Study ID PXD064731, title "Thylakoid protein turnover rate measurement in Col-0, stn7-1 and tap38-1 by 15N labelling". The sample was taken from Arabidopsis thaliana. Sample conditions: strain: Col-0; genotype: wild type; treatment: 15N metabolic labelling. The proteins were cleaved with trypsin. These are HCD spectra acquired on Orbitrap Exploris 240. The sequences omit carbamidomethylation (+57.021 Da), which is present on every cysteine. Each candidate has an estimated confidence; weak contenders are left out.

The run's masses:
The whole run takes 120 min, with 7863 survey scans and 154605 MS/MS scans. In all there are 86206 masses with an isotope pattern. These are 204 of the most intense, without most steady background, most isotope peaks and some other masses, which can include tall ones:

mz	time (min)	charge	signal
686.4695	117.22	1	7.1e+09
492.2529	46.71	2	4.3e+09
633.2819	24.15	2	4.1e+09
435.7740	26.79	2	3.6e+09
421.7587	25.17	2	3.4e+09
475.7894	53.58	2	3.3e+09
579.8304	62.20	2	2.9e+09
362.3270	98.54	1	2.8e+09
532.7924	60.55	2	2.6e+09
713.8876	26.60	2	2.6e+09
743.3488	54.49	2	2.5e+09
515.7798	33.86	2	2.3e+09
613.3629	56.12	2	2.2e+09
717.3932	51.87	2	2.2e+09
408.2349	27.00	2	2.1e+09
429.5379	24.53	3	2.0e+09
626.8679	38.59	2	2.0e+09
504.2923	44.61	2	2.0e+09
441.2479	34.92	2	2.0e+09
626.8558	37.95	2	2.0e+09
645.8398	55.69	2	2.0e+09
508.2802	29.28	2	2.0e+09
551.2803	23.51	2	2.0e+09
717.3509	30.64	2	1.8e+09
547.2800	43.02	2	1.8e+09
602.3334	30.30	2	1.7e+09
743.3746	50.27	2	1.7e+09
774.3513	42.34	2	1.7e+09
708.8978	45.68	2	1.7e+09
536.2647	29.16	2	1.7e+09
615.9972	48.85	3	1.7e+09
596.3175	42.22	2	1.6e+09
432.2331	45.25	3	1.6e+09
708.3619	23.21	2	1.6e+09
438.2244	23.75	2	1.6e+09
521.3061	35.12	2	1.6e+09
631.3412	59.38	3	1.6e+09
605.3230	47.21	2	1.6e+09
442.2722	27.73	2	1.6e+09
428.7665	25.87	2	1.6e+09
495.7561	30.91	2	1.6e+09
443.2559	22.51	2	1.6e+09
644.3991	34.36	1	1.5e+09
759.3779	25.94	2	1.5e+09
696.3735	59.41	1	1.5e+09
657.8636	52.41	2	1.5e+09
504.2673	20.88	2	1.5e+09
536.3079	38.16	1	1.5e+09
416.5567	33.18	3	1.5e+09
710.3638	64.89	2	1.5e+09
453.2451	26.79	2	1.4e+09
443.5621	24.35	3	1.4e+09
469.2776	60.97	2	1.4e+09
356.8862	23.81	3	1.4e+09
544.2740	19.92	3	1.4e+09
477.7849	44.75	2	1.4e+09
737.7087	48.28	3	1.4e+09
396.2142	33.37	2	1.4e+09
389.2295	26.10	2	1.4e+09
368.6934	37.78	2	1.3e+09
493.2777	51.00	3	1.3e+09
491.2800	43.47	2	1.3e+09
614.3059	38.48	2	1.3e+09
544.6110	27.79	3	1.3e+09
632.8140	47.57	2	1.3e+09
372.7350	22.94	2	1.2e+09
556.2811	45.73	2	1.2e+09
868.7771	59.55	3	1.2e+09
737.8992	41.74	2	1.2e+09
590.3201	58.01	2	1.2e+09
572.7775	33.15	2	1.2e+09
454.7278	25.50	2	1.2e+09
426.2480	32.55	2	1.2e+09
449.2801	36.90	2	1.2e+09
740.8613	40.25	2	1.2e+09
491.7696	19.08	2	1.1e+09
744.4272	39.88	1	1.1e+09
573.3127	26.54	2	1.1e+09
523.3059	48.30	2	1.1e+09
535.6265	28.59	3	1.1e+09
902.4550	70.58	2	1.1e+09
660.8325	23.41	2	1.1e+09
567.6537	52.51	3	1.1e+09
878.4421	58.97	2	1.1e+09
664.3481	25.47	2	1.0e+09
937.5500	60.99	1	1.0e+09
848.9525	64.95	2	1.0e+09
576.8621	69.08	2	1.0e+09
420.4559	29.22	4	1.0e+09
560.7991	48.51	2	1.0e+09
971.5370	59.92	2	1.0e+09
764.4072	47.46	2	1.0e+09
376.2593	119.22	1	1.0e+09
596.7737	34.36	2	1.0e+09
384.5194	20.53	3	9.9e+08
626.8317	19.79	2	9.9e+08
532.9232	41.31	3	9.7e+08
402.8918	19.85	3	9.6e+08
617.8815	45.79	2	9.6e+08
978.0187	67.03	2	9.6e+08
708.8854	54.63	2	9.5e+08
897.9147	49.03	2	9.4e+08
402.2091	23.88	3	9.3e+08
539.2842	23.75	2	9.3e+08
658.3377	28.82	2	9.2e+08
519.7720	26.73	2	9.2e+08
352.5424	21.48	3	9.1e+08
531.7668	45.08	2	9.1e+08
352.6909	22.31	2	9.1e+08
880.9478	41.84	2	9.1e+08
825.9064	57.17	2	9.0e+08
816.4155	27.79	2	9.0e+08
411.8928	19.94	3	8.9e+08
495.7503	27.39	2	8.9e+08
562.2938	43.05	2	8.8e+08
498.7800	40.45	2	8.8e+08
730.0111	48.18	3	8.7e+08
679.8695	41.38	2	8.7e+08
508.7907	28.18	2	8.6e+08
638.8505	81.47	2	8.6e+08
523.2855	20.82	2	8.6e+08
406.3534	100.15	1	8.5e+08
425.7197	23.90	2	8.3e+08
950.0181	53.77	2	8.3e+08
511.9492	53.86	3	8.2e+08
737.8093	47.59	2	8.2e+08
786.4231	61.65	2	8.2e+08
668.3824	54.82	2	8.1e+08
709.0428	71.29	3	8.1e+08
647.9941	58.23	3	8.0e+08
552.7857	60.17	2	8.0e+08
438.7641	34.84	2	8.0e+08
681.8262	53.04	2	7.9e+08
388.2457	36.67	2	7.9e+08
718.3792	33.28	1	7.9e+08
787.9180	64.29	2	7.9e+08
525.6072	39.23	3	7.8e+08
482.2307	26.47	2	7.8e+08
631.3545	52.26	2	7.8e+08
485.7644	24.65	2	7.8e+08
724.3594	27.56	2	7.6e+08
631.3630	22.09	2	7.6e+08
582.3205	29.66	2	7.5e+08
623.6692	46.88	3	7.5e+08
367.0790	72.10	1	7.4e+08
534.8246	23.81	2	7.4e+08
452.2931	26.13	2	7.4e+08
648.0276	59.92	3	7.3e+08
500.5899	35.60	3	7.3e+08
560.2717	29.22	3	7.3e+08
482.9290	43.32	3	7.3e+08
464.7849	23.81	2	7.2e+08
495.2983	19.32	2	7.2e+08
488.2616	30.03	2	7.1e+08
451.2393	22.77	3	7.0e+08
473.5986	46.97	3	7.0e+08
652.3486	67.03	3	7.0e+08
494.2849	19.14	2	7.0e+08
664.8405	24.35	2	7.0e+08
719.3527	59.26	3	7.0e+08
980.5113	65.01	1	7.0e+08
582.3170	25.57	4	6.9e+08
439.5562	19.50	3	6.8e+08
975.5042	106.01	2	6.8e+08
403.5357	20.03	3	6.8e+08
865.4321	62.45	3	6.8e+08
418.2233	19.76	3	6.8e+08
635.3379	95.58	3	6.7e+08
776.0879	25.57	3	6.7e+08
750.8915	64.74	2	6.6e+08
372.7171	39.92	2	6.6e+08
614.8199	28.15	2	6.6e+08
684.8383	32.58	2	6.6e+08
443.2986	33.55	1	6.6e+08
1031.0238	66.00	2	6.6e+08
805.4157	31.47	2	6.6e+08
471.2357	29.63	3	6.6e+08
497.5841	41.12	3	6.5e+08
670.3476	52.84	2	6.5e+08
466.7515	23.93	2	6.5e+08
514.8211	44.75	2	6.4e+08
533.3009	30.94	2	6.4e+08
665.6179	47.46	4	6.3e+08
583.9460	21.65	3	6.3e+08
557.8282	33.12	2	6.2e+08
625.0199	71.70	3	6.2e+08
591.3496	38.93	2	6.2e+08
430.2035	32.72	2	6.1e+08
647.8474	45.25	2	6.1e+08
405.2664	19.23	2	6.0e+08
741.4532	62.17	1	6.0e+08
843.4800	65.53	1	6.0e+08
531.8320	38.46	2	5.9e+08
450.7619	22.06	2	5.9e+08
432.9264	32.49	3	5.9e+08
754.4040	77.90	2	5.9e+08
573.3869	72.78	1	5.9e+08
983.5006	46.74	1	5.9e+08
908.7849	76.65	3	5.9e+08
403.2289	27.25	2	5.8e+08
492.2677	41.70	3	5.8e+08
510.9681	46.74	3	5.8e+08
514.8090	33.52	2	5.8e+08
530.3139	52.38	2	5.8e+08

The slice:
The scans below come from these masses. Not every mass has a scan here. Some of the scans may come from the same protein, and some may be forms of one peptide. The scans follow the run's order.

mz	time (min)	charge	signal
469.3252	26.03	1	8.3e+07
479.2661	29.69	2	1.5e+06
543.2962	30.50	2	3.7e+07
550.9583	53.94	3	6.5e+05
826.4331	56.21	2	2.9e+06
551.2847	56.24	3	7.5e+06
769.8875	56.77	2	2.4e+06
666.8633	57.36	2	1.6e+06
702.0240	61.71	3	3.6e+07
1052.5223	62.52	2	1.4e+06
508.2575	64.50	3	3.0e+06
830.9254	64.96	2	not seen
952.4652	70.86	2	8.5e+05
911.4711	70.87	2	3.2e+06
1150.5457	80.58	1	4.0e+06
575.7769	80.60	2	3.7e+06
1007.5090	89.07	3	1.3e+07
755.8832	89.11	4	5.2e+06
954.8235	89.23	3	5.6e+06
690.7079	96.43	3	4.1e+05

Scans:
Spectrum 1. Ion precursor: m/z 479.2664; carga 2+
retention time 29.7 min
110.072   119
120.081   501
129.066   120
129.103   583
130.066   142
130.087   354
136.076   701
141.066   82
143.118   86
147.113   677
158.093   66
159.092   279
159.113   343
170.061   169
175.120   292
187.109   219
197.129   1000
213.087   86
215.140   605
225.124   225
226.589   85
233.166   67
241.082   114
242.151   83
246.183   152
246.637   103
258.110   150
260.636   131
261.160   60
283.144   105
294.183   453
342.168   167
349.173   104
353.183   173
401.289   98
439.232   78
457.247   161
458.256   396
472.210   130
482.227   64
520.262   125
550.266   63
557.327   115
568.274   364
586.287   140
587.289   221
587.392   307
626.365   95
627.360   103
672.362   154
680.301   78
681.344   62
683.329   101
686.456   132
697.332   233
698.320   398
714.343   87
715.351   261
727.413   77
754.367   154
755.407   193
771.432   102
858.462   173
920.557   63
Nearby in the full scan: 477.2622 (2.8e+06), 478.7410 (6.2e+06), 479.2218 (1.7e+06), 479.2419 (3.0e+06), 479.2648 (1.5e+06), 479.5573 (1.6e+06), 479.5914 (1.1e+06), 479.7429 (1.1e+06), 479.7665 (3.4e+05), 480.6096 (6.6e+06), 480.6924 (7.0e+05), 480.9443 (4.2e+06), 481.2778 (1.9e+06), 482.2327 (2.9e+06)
Hits:
- VSVDVPDVK (high)
Source protein: ATP-dependent zinc metalloprotease FTSH 2, chloroplastic (FTSH2, O80860) (or a close relative)
Ion assignments: y1-H2O = 129.103, y1-NH3 = 130.087, y1 = 147.113, a2 = 159.113, b2 = 187.109, y2 = 246.183, y4 = 458.256, y5 = 557.327, y6 = 672.362, y7 = 771.432, y8 = 858.462

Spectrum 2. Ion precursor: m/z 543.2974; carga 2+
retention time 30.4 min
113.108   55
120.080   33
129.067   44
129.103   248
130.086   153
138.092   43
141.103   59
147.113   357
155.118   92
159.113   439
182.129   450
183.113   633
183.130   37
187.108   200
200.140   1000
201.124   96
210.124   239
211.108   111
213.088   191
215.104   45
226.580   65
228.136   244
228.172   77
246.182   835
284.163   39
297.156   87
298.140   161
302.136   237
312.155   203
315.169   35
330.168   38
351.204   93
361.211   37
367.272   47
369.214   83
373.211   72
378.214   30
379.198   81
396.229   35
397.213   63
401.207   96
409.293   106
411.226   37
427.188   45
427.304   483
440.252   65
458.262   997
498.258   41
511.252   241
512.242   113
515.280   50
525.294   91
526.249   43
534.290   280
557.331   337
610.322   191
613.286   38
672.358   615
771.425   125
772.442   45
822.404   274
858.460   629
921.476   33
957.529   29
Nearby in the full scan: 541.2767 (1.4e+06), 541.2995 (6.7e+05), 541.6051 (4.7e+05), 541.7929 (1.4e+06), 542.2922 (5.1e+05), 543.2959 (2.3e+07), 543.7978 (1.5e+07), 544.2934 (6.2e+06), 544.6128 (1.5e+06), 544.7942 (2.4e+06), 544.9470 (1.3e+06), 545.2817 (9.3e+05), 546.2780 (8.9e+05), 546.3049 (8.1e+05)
Relative to scan 1, the neutral mass is about 128.06 Da heavier. Shared peaks include scan 1's y1, y2, y4, y5, y6, y7 and y8. Shifted by that mass: that scan's b2 to 315.169 (b3 here).
Hits:
- QVSVDVPDVK (high)
Source protein: ATP-dependent zinc metalloprotease FTSH 2, chloroplastic (FTSH2, O80860) (or a close relative)
Ion assignments: y1-H2O = 129.103, y1-NH3 = 130.086, y1 = 147.113, internal VS-CO = 159.113, internal VS = 187.108, a2 = 200.140, b2-H2O = 210.124, b2-NH3 = 211.108, internal PD = 213.088, internal VD = 215.104, b2 = 228.136, y2-H2O = 228.172, y2 = 246.182, b3-H2O = 297.156, b3-NH3 = 298.140, internal SVD = 302.136, internal DVP = 312.155, b3 = 315.169, y3 = 361.211, b4-H2O = 396.229, b4-NH3 = 397.213, internal VSVD = 401.207, internal VDVP = 411.226, y4-H2O = 440.252, y4 = 458.262, b5-H2O = 511.252, b5-NH3 = 512.242, p-H2O²⁺ = 534.290, y5 = 557.331, b6-H2O = 610.322, y6 = 672.358, y7 = 771.425, b8-H2O = 822.404, y8 = 858.460, b9-H2O = 921.476, y9 = 957.529

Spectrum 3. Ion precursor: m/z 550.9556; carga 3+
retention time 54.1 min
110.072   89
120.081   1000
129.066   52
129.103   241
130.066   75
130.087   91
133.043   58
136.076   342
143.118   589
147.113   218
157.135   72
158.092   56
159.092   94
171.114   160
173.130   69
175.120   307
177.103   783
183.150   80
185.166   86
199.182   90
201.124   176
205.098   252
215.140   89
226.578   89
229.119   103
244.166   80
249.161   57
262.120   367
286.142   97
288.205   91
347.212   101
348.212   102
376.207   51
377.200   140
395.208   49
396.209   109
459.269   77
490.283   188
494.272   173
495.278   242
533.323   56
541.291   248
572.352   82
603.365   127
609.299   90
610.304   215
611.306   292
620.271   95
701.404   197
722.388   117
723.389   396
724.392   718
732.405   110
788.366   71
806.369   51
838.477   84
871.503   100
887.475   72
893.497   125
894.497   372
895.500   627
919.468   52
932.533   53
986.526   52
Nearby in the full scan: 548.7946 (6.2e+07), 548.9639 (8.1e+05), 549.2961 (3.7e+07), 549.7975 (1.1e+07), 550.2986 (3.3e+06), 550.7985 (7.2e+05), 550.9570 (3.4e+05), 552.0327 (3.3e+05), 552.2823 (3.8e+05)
Hits:
- KFDNDVSLEIIAMR (high)
Source protein: ATP-dependent zinc metalloprotease FTSH 2, chloroplastic (FTSH2, O80860)
Ion assignments: immonium F = 120.081, y1-NH3 = 158.092, y1 = 175.120, y3 = 377.200, y4 = 490.283, y5 = 603.365, b5 = 620.271, y6 = 732.405, b7-H2O = 788.366, b7 = 806.369, b8 = 919.468, y8 = 932.533

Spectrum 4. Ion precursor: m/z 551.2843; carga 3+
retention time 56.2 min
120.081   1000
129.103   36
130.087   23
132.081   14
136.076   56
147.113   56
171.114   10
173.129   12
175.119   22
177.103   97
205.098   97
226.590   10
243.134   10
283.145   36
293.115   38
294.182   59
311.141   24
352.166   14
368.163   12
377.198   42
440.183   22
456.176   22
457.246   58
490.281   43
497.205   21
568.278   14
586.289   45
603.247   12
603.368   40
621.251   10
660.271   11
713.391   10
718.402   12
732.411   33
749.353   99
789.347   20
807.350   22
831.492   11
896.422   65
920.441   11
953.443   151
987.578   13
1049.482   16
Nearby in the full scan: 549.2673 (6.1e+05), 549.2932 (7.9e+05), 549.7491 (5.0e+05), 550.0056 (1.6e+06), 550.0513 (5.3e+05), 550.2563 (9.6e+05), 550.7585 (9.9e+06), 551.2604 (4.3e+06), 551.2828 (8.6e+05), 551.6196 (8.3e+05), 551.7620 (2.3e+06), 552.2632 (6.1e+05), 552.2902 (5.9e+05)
Compared with scan 3, this peptide measures about 0.99 Da heavier. Shared peaks include that scan's y1, y3, y4, y5 and y6. Shifted by that mass: scan 3's b5 to 621.251, b7 to 807.350, b8 to 920.441.
Hits:
- KFDN[+0.9840]DVSLEIIAMR (fairly high)
Source protein: ATP-dependent zinc metalloprotease FTSH 2, chloroplastic (FTSH2, O80860)
Ion assignments: immonium F = 120.081, y1 = 175.119, internal LE = 243.134, y3 = 377.198, y4 = 490.281, b5-H2O = 603.247, y5 = 603.368, b5 = 621.251, y6 = 732.411, b7-H2O = 789.347, b7 = 807.350, b8 = 920.441, b9 = 1049.482

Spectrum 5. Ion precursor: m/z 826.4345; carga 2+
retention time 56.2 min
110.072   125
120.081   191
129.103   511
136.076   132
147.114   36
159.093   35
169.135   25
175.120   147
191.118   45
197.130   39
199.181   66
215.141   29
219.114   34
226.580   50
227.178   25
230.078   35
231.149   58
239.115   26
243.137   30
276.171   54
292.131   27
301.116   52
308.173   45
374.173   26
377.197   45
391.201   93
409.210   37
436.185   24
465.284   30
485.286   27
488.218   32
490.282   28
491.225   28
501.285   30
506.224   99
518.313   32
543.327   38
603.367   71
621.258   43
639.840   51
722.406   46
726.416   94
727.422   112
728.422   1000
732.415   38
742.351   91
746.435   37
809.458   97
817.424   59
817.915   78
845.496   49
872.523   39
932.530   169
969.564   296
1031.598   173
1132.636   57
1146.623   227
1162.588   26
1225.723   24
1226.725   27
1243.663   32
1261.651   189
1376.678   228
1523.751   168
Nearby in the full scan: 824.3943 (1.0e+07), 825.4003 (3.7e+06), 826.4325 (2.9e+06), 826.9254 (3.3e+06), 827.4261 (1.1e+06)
The same neutral mass as scan 4, at another charge and at about the same time. Shared peaks include that scan's b5, y1, y3, y4, y5 and y6.
Hits:
- KFDN[+0.9840]DVSLEIIAMR (fairly high)
Source protein: ATP-dependent zinc metalloprotease FTSH 2, chloroplastic (FTSH2, O80860)
Ion assignments: immonium F = 120.081, y1 = 175.120, b2 = 276.171, b3-NH3 = 374.173, y3 = 377.197, b3 = 391.201, b4-H2O = 488.218, y4 = 490.282, b4 = 506.224, y5 = 603.367, b5 = 621.258, y6 = 732.415, p-H2O²⁺ = 817.424, p-NH3²⁺ = 817.915, y7 = 845.496, y8 = 932.530, y9 = 1031.598, y10 = 1146.623, y11 = 1261.651, y12 = 1376.678, y13 = 1523.751

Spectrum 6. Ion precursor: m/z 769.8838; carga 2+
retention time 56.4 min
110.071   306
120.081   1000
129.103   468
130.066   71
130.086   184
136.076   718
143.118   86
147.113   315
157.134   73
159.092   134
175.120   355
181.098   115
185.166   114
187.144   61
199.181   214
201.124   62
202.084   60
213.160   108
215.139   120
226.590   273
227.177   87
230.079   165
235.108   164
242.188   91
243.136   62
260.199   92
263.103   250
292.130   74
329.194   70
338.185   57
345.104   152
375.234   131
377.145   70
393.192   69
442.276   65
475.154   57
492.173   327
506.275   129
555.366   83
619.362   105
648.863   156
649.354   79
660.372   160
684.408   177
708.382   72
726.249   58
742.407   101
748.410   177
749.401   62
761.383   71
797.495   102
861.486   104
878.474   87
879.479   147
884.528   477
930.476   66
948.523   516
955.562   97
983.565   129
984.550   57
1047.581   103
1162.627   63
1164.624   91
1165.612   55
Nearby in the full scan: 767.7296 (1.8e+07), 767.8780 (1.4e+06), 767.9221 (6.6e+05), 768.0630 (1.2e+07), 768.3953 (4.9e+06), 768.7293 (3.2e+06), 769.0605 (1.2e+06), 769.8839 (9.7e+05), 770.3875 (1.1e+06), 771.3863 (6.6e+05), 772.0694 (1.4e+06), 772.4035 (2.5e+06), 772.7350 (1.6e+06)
Hits:
- FDNDVSLEIIAM[+15.9949]R (high)
Source protein: ATP-dependent zinc metalloprotease FTSH 2, chloroplastic (FTSH2, O80860)
Ion assignments: immonium F = 120.081, y1 = 175.120, a2 = 235.108, b2 = 263.103, y3-CH4SO = 329.194, internal DND = 345.104, b3 = 377.145, y3 = 393.192, y4-CH4SO = 442.276, b4-NH3 = 475.154, b4 = 492.173, y4 = 506.275, y5-CH4SO = 555.366, y5 = 619.362, y6-CH4SO = 684.408, y6 = 748.410, y7-CH4SO = 797.495, y7 = 861.486, y8-CH4SO = 884.528, y8 = 948.523, y9 = 1047.581, y10 = 1162.627

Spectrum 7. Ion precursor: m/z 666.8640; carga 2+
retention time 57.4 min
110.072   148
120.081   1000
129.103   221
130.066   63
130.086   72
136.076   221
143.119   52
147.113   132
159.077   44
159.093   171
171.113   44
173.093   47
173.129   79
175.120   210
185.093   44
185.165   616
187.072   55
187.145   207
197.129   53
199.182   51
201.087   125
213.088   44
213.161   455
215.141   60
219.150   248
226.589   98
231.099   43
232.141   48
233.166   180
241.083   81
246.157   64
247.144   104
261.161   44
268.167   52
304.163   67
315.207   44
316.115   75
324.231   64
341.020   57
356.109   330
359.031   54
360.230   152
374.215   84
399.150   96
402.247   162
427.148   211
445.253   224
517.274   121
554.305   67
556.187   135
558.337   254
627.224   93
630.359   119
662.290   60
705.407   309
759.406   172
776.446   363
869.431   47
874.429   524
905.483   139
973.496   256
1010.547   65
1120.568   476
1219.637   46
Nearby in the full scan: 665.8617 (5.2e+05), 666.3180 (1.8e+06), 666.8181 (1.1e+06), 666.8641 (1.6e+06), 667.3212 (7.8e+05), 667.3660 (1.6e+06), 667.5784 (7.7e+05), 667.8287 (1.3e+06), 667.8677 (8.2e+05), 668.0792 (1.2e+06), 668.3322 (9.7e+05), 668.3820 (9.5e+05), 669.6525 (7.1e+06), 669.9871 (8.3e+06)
Hits:
- IVFVDEIDAVGR (high)
Source protein: ATP-dependent zinc metalloprotease FTSH 2, chloroplastic (FTSH2, O80860) (or a close relative)
Ion assignments: immonium F = 120.081, internal AV-CO = 143.119, internal DA-CO = 159.077, internal AV = 171.113, y1 = 175.120, a2 = 185.165, internal DA = 187.072, b2 = 213.161, internal VF-CO = 219.150, y2 = 232.141, internal VF = 247.144, b3 = 360.230, y4 = 402.247, y5 = 517.274, y6 = 630.359, y7 = 759.406, y8 = 874.429, y9 = 973.496, y10 = 1120.568, y11 = 1219.637

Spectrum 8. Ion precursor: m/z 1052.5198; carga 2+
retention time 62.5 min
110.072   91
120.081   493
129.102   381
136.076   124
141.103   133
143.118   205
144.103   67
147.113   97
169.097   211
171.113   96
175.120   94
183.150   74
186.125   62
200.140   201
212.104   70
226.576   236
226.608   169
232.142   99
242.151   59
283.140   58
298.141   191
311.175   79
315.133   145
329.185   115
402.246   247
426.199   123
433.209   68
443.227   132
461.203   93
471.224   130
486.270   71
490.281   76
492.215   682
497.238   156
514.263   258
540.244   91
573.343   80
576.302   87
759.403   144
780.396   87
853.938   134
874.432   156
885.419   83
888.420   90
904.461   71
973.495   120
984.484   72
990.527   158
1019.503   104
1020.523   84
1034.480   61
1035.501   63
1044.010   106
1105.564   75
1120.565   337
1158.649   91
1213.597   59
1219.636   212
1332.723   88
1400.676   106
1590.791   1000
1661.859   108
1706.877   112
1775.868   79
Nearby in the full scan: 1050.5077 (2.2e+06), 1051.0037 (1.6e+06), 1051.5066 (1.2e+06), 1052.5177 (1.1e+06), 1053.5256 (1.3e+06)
Hits: unknown

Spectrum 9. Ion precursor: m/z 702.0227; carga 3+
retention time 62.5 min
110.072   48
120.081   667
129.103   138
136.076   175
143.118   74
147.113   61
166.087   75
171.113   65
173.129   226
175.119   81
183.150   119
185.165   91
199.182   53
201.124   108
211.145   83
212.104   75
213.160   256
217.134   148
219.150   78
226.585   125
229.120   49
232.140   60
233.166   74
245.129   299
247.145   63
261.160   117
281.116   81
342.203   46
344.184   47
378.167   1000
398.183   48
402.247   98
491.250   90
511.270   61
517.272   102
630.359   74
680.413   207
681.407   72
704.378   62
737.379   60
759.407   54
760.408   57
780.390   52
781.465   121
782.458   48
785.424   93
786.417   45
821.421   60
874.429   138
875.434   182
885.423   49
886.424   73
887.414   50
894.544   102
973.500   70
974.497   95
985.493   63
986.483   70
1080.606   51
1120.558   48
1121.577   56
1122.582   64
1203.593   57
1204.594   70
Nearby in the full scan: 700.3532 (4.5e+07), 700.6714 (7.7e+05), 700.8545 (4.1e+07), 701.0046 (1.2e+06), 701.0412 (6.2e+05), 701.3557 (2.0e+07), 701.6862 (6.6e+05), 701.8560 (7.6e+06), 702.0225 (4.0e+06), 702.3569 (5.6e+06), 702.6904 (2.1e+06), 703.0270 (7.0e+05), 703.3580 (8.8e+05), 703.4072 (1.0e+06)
Against scan 7, this peptide measures about 771.33 Da heavier. Shared peaks include scan 7's y2, y4, y5, y6, y7, y8, y9 and y10.
Hits:
- AKEN[+0.9840]APCIVFVDEIDAVGR (medium)
Source protein: ATP-dependent zinc metalloprotease FTSH 2, chloroplastic (FTSH2, O80860) (or a close relative), if the peptide is right
Ion assignments: immonium F = 120.081, y1 = 175.119, y2 = 232.140, y4 = 402.247, y5 = 517.272, y6 = 630.359, y7 = 759.407, y8 = 874.429, b8 = 885.423, b16²⁺ = 887.414, y9 = 973.500, y10 = 1120.558

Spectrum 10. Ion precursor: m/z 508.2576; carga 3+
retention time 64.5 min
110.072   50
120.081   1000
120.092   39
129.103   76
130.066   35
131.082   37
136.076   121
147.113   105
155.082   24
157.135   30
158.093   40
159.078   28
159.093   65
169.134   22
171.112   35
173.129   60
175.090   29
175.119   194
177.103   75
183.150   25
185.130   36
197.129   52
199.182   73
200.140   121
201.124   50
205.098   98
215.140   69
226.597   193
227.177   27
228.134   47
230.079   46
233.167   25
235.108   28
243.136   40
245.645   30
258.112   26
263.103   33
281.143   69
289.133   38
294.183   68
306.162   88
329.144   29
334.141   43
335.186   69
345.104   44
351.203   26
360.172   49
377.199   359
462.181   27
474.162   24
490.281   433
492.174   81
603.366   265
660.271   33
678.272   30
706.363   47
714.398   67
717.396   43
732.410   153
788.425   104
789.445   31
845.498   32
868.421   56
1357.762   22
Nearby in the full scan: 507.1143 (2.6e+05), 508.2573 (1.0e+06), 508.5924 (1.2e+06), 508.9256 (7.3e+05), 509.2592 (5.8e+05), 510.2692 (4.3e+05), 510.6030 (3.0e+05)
Compared with scan 6, this peptide measures about 16.00 Da lighter. Shared peaks include that scan's b2, b4 and y1. Moved by the same mass: that scan's y3 to 377.199, y4 to 490.281, y5 to 603.366, y6 to 732.410, y7 to 845.498.
Hits:
- FDNDVSLEIIAMR (high)
Source protein: ATP-dependent zinc metalloprotease FTSH 2, chloroplastic (FTSH2, O80860)
Ion assignments: immonium F = 120.081, internal IA-CO = 157.135, y1-NH3 = 158.093, internal SL-CO = 173.129, y1 = 175.119, internal IA = 185.130, internal II-CO = 199.182, internal SL = 201.124, internal LE-CO = 215.140, internal II = 227.177, internal DN = 230.079, a2 = 235.108, internal LE = 243.136, y4²⁺ = 245.645, b2 = 263.103, y2-NH3 = 289.133, y2 = 306.162, internal NDV = 329.144, internal DND = 345.104, y3-NH3 = 360.172, y3 = 377.199, b4-H2O = 474.162, y4 = 490.281, b4 = 492.174, y5 = 603.366, b6-H2O = 660.271, b6 = 678.272, y6-H2O = 714.398, y6 = 732.410, y7 = 845.498

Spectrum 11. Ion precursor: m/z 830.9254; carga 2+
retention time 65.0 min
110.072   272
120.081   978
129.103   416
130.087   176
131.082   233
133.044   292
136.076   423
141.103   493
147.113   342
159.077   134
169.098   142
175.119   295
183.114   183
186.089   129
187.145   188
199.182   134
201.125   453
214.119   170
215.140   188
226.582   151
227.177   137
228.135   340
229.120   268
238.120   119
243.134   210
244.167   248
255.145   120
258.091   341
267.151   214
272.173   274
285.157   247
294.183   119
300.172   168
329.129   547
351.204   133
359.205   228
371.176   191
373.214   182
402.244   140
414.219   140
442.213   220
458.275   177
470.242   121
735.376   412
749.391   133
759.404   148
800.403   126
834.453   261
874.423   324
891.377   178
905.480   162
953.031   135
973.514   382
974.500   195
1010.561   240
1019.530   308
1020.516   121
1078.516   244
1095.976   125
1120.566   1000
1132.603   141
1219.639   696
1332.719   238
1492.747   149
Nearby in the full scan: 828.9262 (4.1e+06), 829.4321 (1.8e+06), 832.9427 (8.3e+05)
Compared with scan 7, this peptide measures about 328.12 Da heavier. Shared peaks include that scan's y1, y4, y7, y8, y10 and y11.
Hits:
- APCIVFVDEIDAVGR (high)
Source protein: ATP-dependent zinc metalloprotease FTSH 2, chloroplastic (FTSH2, O80860) (or a close relative)
Ion assignments: immonium F = 120.081, immonium C(cam) = 133.044, a2 = 141.103, b2 = 169.098, y1 = 175.119, internal AVG = 228.135, b3 = 329.129, internal PCI = 371.176, y4 = 402.244, a4 = 414.219, b4 = 442.213, internal PCIV = 470.242, y7 = 759.404, y8 = 874.423, y10 = 1120.566, y11 = 1219.639, y12 = 1332.719, y13 = 1492.747

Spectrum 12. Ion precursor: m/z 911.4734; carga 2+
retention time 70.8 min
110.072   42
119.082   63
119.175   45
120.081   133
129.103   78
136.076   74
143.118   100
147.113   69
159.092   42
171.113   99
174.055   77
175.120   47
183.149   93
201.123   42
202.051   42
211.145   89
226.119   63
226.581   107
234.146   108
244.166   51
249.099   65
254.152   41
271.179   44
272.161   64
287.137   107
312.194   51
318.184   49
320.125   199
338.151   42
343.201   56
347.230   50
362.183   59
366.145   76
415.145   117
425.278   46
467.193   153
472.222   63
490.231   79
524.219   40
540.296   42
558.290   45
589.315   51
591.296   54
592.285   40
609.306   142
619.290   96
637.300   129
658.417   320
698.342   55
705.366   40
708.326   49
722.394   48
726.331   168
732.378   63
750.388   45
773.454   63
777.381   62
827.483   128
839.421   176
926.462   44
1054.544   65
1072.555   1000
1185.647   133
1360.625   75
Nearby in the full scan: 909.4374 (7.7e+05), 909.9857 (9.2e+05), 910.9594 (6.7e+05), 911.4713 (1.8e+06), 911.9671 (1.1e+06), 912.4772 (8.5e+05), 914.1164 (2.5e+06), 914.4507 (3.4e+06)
Hits:
- GLTW[+31.9898]FIPSDDPTLISK (fairly high)
Source protein: ATP-dependent zinc metalloprotease FTSH 2, chloroplastic (FTSH2, O80860) (or a close relative)
Ion assignments: immonium F = 120.081, y1-H2O = 129.103, a2 = 143.118, y1 = 147.113, immonium W = 159.092, b2 = 171.113, internal IP-CO = 183.149, internal IS = 201.123, internal IP = 211.145, y2 = 234.146, a3 = 244.166, b3-H2O = 254.152, b3 = 272.161, internal PTL = 312.194, internal TW[+31.9898] = 320.125, internal W[+31.9898]F-CO = 338.151, y3 = 347.230, internal W[+31.9898]F = 366.145, internal PSDD = 415.145, internal PTLI = 425.278, internal TW[+31.9898]F = 467.193, b4-H2O = 472.222, b4 = 490.231, a5 = 609.306, b5-H2O = 619.290, b5 = 637.300, y6 = 658.417, a6 = 722.394, b6-H2O = 732.378, b6 = 750.388, y10-H2O = 1054.544, y10 = 1072.555, y11 = 1185.647

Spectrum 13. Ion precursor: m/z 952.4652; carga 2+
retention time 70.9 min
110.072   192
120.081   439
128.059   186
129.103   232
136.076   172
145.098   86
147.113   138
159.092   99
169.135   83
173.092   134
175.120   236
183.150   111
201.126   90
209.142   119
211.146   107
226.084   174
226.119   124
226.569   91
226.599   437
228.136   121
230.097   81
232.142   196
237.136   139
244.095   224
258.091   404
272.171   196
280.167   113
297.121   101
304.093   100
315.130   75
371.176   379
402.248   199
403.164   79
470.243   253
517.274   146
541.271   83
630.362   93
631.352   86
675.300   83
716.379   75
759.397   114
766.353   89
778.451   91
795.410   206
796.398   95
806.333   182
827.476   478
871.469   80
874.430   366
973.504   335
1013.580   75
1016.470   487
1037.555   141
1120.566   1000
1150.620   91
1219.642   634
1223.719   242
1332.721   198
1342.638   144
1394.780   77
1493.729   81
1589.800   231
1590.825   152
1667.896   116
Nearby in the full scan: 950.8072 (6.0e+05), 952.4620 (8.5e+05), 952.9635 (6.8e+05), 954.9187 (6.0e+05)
Relative to scan 11, this peptide measures about 243.08 Da heavier. Recurring here: that scan's y1, y4, y7, y8, y10, y11 and y12.
Hits:
- ENAPCIVFVDEIDAVGR (high)
Source protein: ATP-dependent zinc metalloprotease FTSH 2, chloroplastic (FTSH2, O80860) (or a close relative)
Ion assignments: immonium F = 120.081, y1 = 175.120, b2-H2O = 226.084, internal AVG = 228.136, internal PC-CO = 230.097, y2 = 232.142, b2 = 244.095, internal PC = 258.091, b3-H2O = 297.121, b3 = 315.130, internal PCI = 371.176, y4 = 402.248, internal PCIV = 470.243, y5 = 517.274, y6 = 630.362, internal PCIVFV = 716.379, y7 = 759.397, b7-H2O = 766.353, y14²⁺ = 795.410, y8 = 874.430, y9 = 973.504, y10 = 1120.566, y11 = 1219.642, y12 = 1332.721, y14 = 1589.800

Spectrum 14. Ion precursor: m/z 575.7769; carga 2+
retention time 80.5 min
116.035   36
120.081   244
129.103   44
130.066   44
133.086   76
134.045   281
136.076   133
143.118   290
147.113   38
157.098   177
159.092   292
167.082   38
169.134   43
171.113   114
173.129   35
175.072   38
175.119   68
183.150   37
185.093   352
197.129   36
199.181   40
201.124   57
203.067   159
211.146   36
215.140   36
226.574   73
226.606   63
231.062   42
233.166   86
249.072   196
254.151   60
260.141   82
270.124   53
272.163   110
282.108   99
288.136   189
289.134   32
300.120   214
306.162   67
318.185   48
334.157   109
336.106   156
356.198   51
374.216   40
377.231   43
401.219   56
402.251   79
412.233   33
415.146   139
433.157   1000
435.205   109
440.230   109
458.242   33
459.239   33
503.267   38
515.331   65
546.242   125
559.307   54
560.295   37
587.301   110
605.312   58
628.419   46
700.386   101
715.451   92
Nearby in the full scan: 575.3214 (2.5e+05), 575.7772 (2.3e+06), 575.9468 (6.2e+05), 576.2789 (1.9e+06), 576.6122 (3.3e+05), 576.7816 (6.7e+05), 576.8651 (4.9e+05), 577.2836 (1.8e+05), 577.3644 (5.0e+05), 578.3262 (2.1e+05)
Hits:
- GLTWFIPSDD (high)
Source protein: ATP-dependent zinc metalloprotease FTSH 2, chloroplastic (FTSH2, O80860) (or a close relative)
Ion assignments: y1-H2O = 116.035, immonium F = 120.081, y1 = 134.045, a2 = 143.118, internal PS-CO = 157.098, immonium W = 159.092, internal PS-H2O = 167.082, b2 = 171.113, internal SD-CO = 175.072, internal IP-CO = 183.150, internal PS = 185.093, internal LT-H2O = 197.129, internal SD = 203.067, internal IP = 211.146, internal LT = 215.140, y2-H2O = 231.062, y2 = 249.072, b3-H2O = 254.151, internal TW-CO = 260.141, internal TW-H2O = 270.124, b3 = 272.163, internal PSD-H2O = 282.108, internal TW = 288.136, internal PSD = 300.120, internal WF-CO = 306.162, internal WF = 334.157, y3 = 336.106, internal LTW = 401.219, y4-H2O = 415.146, y4 = 433.157, internal TWF = 435.205, b4-H2O = 440.230, b4 = 458.242, y5 = 546.242, b5-H2O = 587.301, b5 = 605.312, b6-H2O = 700.386

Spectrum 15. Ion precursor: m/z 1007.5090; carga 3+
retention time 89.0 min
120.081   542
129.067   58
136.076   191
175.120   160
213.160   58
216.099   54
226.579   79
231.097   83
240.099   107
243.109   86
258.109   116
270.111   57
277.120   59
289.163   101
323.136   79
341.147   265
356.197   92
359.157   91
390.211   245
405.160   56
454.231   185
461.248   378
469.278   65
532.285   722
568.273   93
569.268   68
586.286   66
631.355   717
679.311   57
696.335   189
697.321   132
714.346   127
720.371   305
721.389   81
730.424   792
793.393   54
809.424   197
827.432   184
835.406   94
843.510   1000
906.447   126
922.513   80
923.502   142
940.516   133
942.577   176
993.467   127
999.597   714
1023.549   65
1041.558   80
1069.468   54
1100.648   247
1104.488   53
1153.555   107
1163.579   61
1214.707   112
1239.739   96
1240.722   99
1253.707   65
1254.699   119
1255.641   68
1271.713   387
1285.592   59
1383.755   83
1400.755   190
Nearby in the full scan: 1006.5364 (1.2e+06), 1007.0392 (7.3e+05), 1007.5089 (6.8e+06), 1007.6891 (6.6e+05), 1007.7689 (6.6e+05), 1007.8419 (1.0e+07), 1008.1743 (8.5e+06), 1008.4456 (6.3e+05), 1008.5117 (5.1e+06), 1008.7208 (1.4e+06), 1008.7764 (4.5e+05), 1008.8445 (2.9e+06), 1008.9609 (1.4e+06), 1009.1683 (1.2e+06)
Hits:
- EQTLNQLLTEMDGFEGNTGVIVVAATNR (high)
Source protein: ATP-dependent zinc metalloprotease FTSH 2, chloroplastic (FTSH2, O80860) (or a close relative)
Ion assignments: immonium F = 120.081, y1 = 175.120, internal VI = 213.160, internal NT = 216.099, internal TE = 231.097, b2-H2O = 240.099, internal NQ = 243.109, b2 = 258.109, internal FE = 277.120, y2 = 289.163, b3-H2O = 341.147, internal LNQ = 356.197, b3 = 359.157, y3 = 390.211, b4-H2O = 454.231, y4 = 461.248, internal LNQL = 469.278, y5 = 532.285, b5-H2O = 568.273, b5 = 586.286, y6 = 631.355, b6-H2O = 696.335, b6-NH3 = 697.321, b6 = 714.346, y7 = 730.424, b7-H2O = 809.424, b7 = 827.432, y8 = 843.510, b8 = 940.516, y9 = 942.577, y10 = 999.597, b9-H2O = 1023.549, b9 = 1041.558, y11 = 1100.648, y13-H2O = 1253.707, y13 = 1271.713, y14 = 1400.755

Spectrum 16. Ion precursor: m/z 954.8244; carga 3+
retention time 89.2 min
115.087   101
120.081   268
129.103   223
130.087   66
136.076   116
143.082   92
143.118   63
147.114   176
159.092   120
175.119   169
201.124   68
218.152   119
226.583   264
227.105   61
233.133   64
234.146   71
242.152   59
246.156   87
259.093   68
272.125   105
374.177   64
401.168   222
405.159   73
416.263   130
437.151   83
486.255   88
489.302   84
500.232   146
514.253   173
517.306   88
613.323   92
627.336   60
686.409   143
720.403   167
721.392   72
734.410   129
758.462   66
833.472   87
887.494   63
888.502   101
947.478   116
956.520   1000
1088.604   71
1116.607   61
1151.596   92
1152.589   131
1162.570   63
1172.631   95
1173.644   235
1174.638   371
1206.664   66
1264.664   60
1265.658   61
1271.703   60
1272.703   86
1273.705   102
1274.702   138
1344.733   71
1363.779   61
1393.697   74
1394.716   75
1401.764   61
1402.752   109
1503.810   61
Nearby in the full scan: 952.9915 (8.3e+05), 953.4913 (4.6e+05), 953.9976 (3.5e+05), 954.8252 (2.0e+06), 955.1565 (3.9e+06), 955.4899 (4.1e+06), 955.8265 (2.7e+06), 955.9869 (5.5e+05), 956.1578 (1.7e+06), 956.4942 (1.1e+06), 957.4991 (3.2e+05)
Hits:
- AAEEIIFGDSEVTTGAVGDLQ[+0.9840]QITGLAR (medium)
- AAEEIIFGDSEVTTGAVGDLQQ[+0.9840]ITGLAR (very low)
Positional isomers that this scan does not fully resolve.
Source protein: ATP-dependent zinc metalloprotease FTSH 2, chloroplastic (FTSH2, O80860)
Ion assignments for the leading candidate: a2 = 115.087, immonium F = 120.081, b2 = 143.082, y1 = 175.119, internal GLA = 242.152, y2 = 246.156, b3 = 272.125, b4 = 401.168, y4 = 416.263, a5 = 486.255, b5 = 514.253, y5 = 517.306, b6 = 627.336, y7 = 758.462, y8 = 887.494, y11 = 1172.631, y12 = 1271.703, y12 iso1 = 1272.703, y12 iso2 = 1273.705, y12 iso3 = 1274.702

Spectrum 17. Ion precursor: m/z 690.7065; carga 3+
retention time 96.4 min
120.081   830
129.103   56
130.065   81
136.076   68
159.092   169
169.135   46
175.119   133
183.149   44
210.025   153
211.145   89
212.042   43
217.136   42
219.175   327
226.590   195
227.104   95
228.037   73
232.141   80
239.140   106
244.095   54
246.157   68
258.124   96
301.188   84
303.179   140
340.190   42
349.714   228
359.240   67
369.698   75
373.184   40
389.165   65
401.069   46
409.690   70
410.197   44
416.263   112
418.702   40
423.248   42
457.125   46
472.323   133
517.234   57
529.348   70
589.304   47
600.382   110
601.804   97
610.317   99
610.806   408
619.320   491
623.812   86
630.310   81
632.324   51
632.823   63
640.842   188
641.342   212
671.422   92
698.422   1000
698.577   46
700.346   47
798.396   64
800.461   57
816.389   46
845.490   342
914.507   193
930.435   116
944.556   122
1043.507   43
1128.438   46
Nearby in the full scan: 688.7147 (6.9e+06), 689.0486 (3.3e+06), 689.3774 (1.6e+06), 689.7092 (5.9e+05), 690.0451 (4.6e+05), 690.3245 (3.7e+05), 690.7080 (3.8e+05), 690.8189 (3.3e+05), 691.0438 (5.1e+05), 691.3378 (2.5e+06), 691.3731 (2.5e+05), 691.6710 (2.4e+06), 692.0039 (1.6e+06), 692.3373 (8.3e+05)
Hits:
- PGFSGADLANLLNEAAILAGR (high)
Source protein: ATP-dependent zinc metalloprotease FTSH 2, chloroplastic (FTSH2, O80860) (or a close relative)
Ion assignments: immonium F = 120.081, y1 = 175.119, y2 = 232.141, internal GAD = 244.095, y3 = 303.179, y4 = 416.263, b6 = 517.234, y5 = 529.348, y6 = 600.382, y7 = 671.422, y8 = 800.461, b9 = 816.389, y9 = 914.507, b10 = 930.435, b11 = 1043.507

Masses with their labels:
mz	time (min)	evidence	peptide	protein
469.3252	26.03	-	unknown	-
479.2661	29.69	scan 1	VSVDVPDVK	FTSH2 (or a close relative)
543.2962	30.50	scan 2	QVSVDVPDVK	FTSH2 (or a close relative)
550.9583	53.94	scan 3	KFDNDVSLEIIAMR	FTSH2
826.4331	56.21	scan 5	KFDN[+0.9840]DVSLEIIAMR	FTSH2
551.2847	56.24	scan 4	KFDN[+0.9840]DVSLEIIAMR	FTSH2
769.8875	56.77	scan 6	FDNDVSLEIIAM[+15.9949]R	FTSH2
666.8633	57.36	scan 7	IVFVDEIDAVGR	FTSH2 (or a close relative)
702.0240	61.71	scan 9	AKEN[+0.9840]APCIVFVDEIDAVGR (uncertain)	FTSH2 (or a close relative), if the peptide is right
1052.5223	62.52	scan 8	unknown	-
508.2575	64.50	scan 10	FDNDVSLEIIAMR	FTSH2
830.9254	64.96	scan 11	APCIVFVDEIDAVGR	FTSH2 (or a close relative)
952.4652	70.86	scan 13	ENAPCIVFVDEIDAVGR	FTSH2 (or a close relative)
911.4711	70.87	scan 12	GLTW[+31.9898]FIPSDDPTLISK	FTSH2 (or a close relative)
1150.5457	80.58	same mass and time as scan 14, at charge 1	GLTWFIPSDD	FTSH2 (or a close relative)
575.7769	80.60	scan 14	GLTWFIPSDD	FTSH2 (or a close relative)
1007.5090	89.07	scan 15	EQTLNQLLTEMDGFEGNTGVIVVAATNR	FTSH2 (or a close relative)
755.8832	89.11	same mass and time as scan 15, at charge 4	EQTLNQLLTEMDGFEGNTGVIVVAATNR	FTSH2 (or a close relative)
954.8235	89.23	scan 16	AAEEIIFGDSEVTTGAVGDLQ[+0.9840]QITGLAR (site uncertain)	FTSH2
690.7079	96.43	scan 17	PGFSGADLANLLNEAAILAGR	FTSH2 (or a close relative)

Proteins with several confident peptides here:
- Scans 1, 2, 3, 4, 5, 6, 7, 10, 11, 12, 13, 14, 15, 16 and 17: 12 peptides of ATP-dependent zinc metalloprotease FTSH 2, chloroplastic (FTSH2, O80860). These scans cover residues 317-333, 347-374, 391-400, 414-427, 429-449, 518-533 and 548-575 of its 695 residues. 9 of the peptides could also come from a close relative. Scan 9 may belong here too.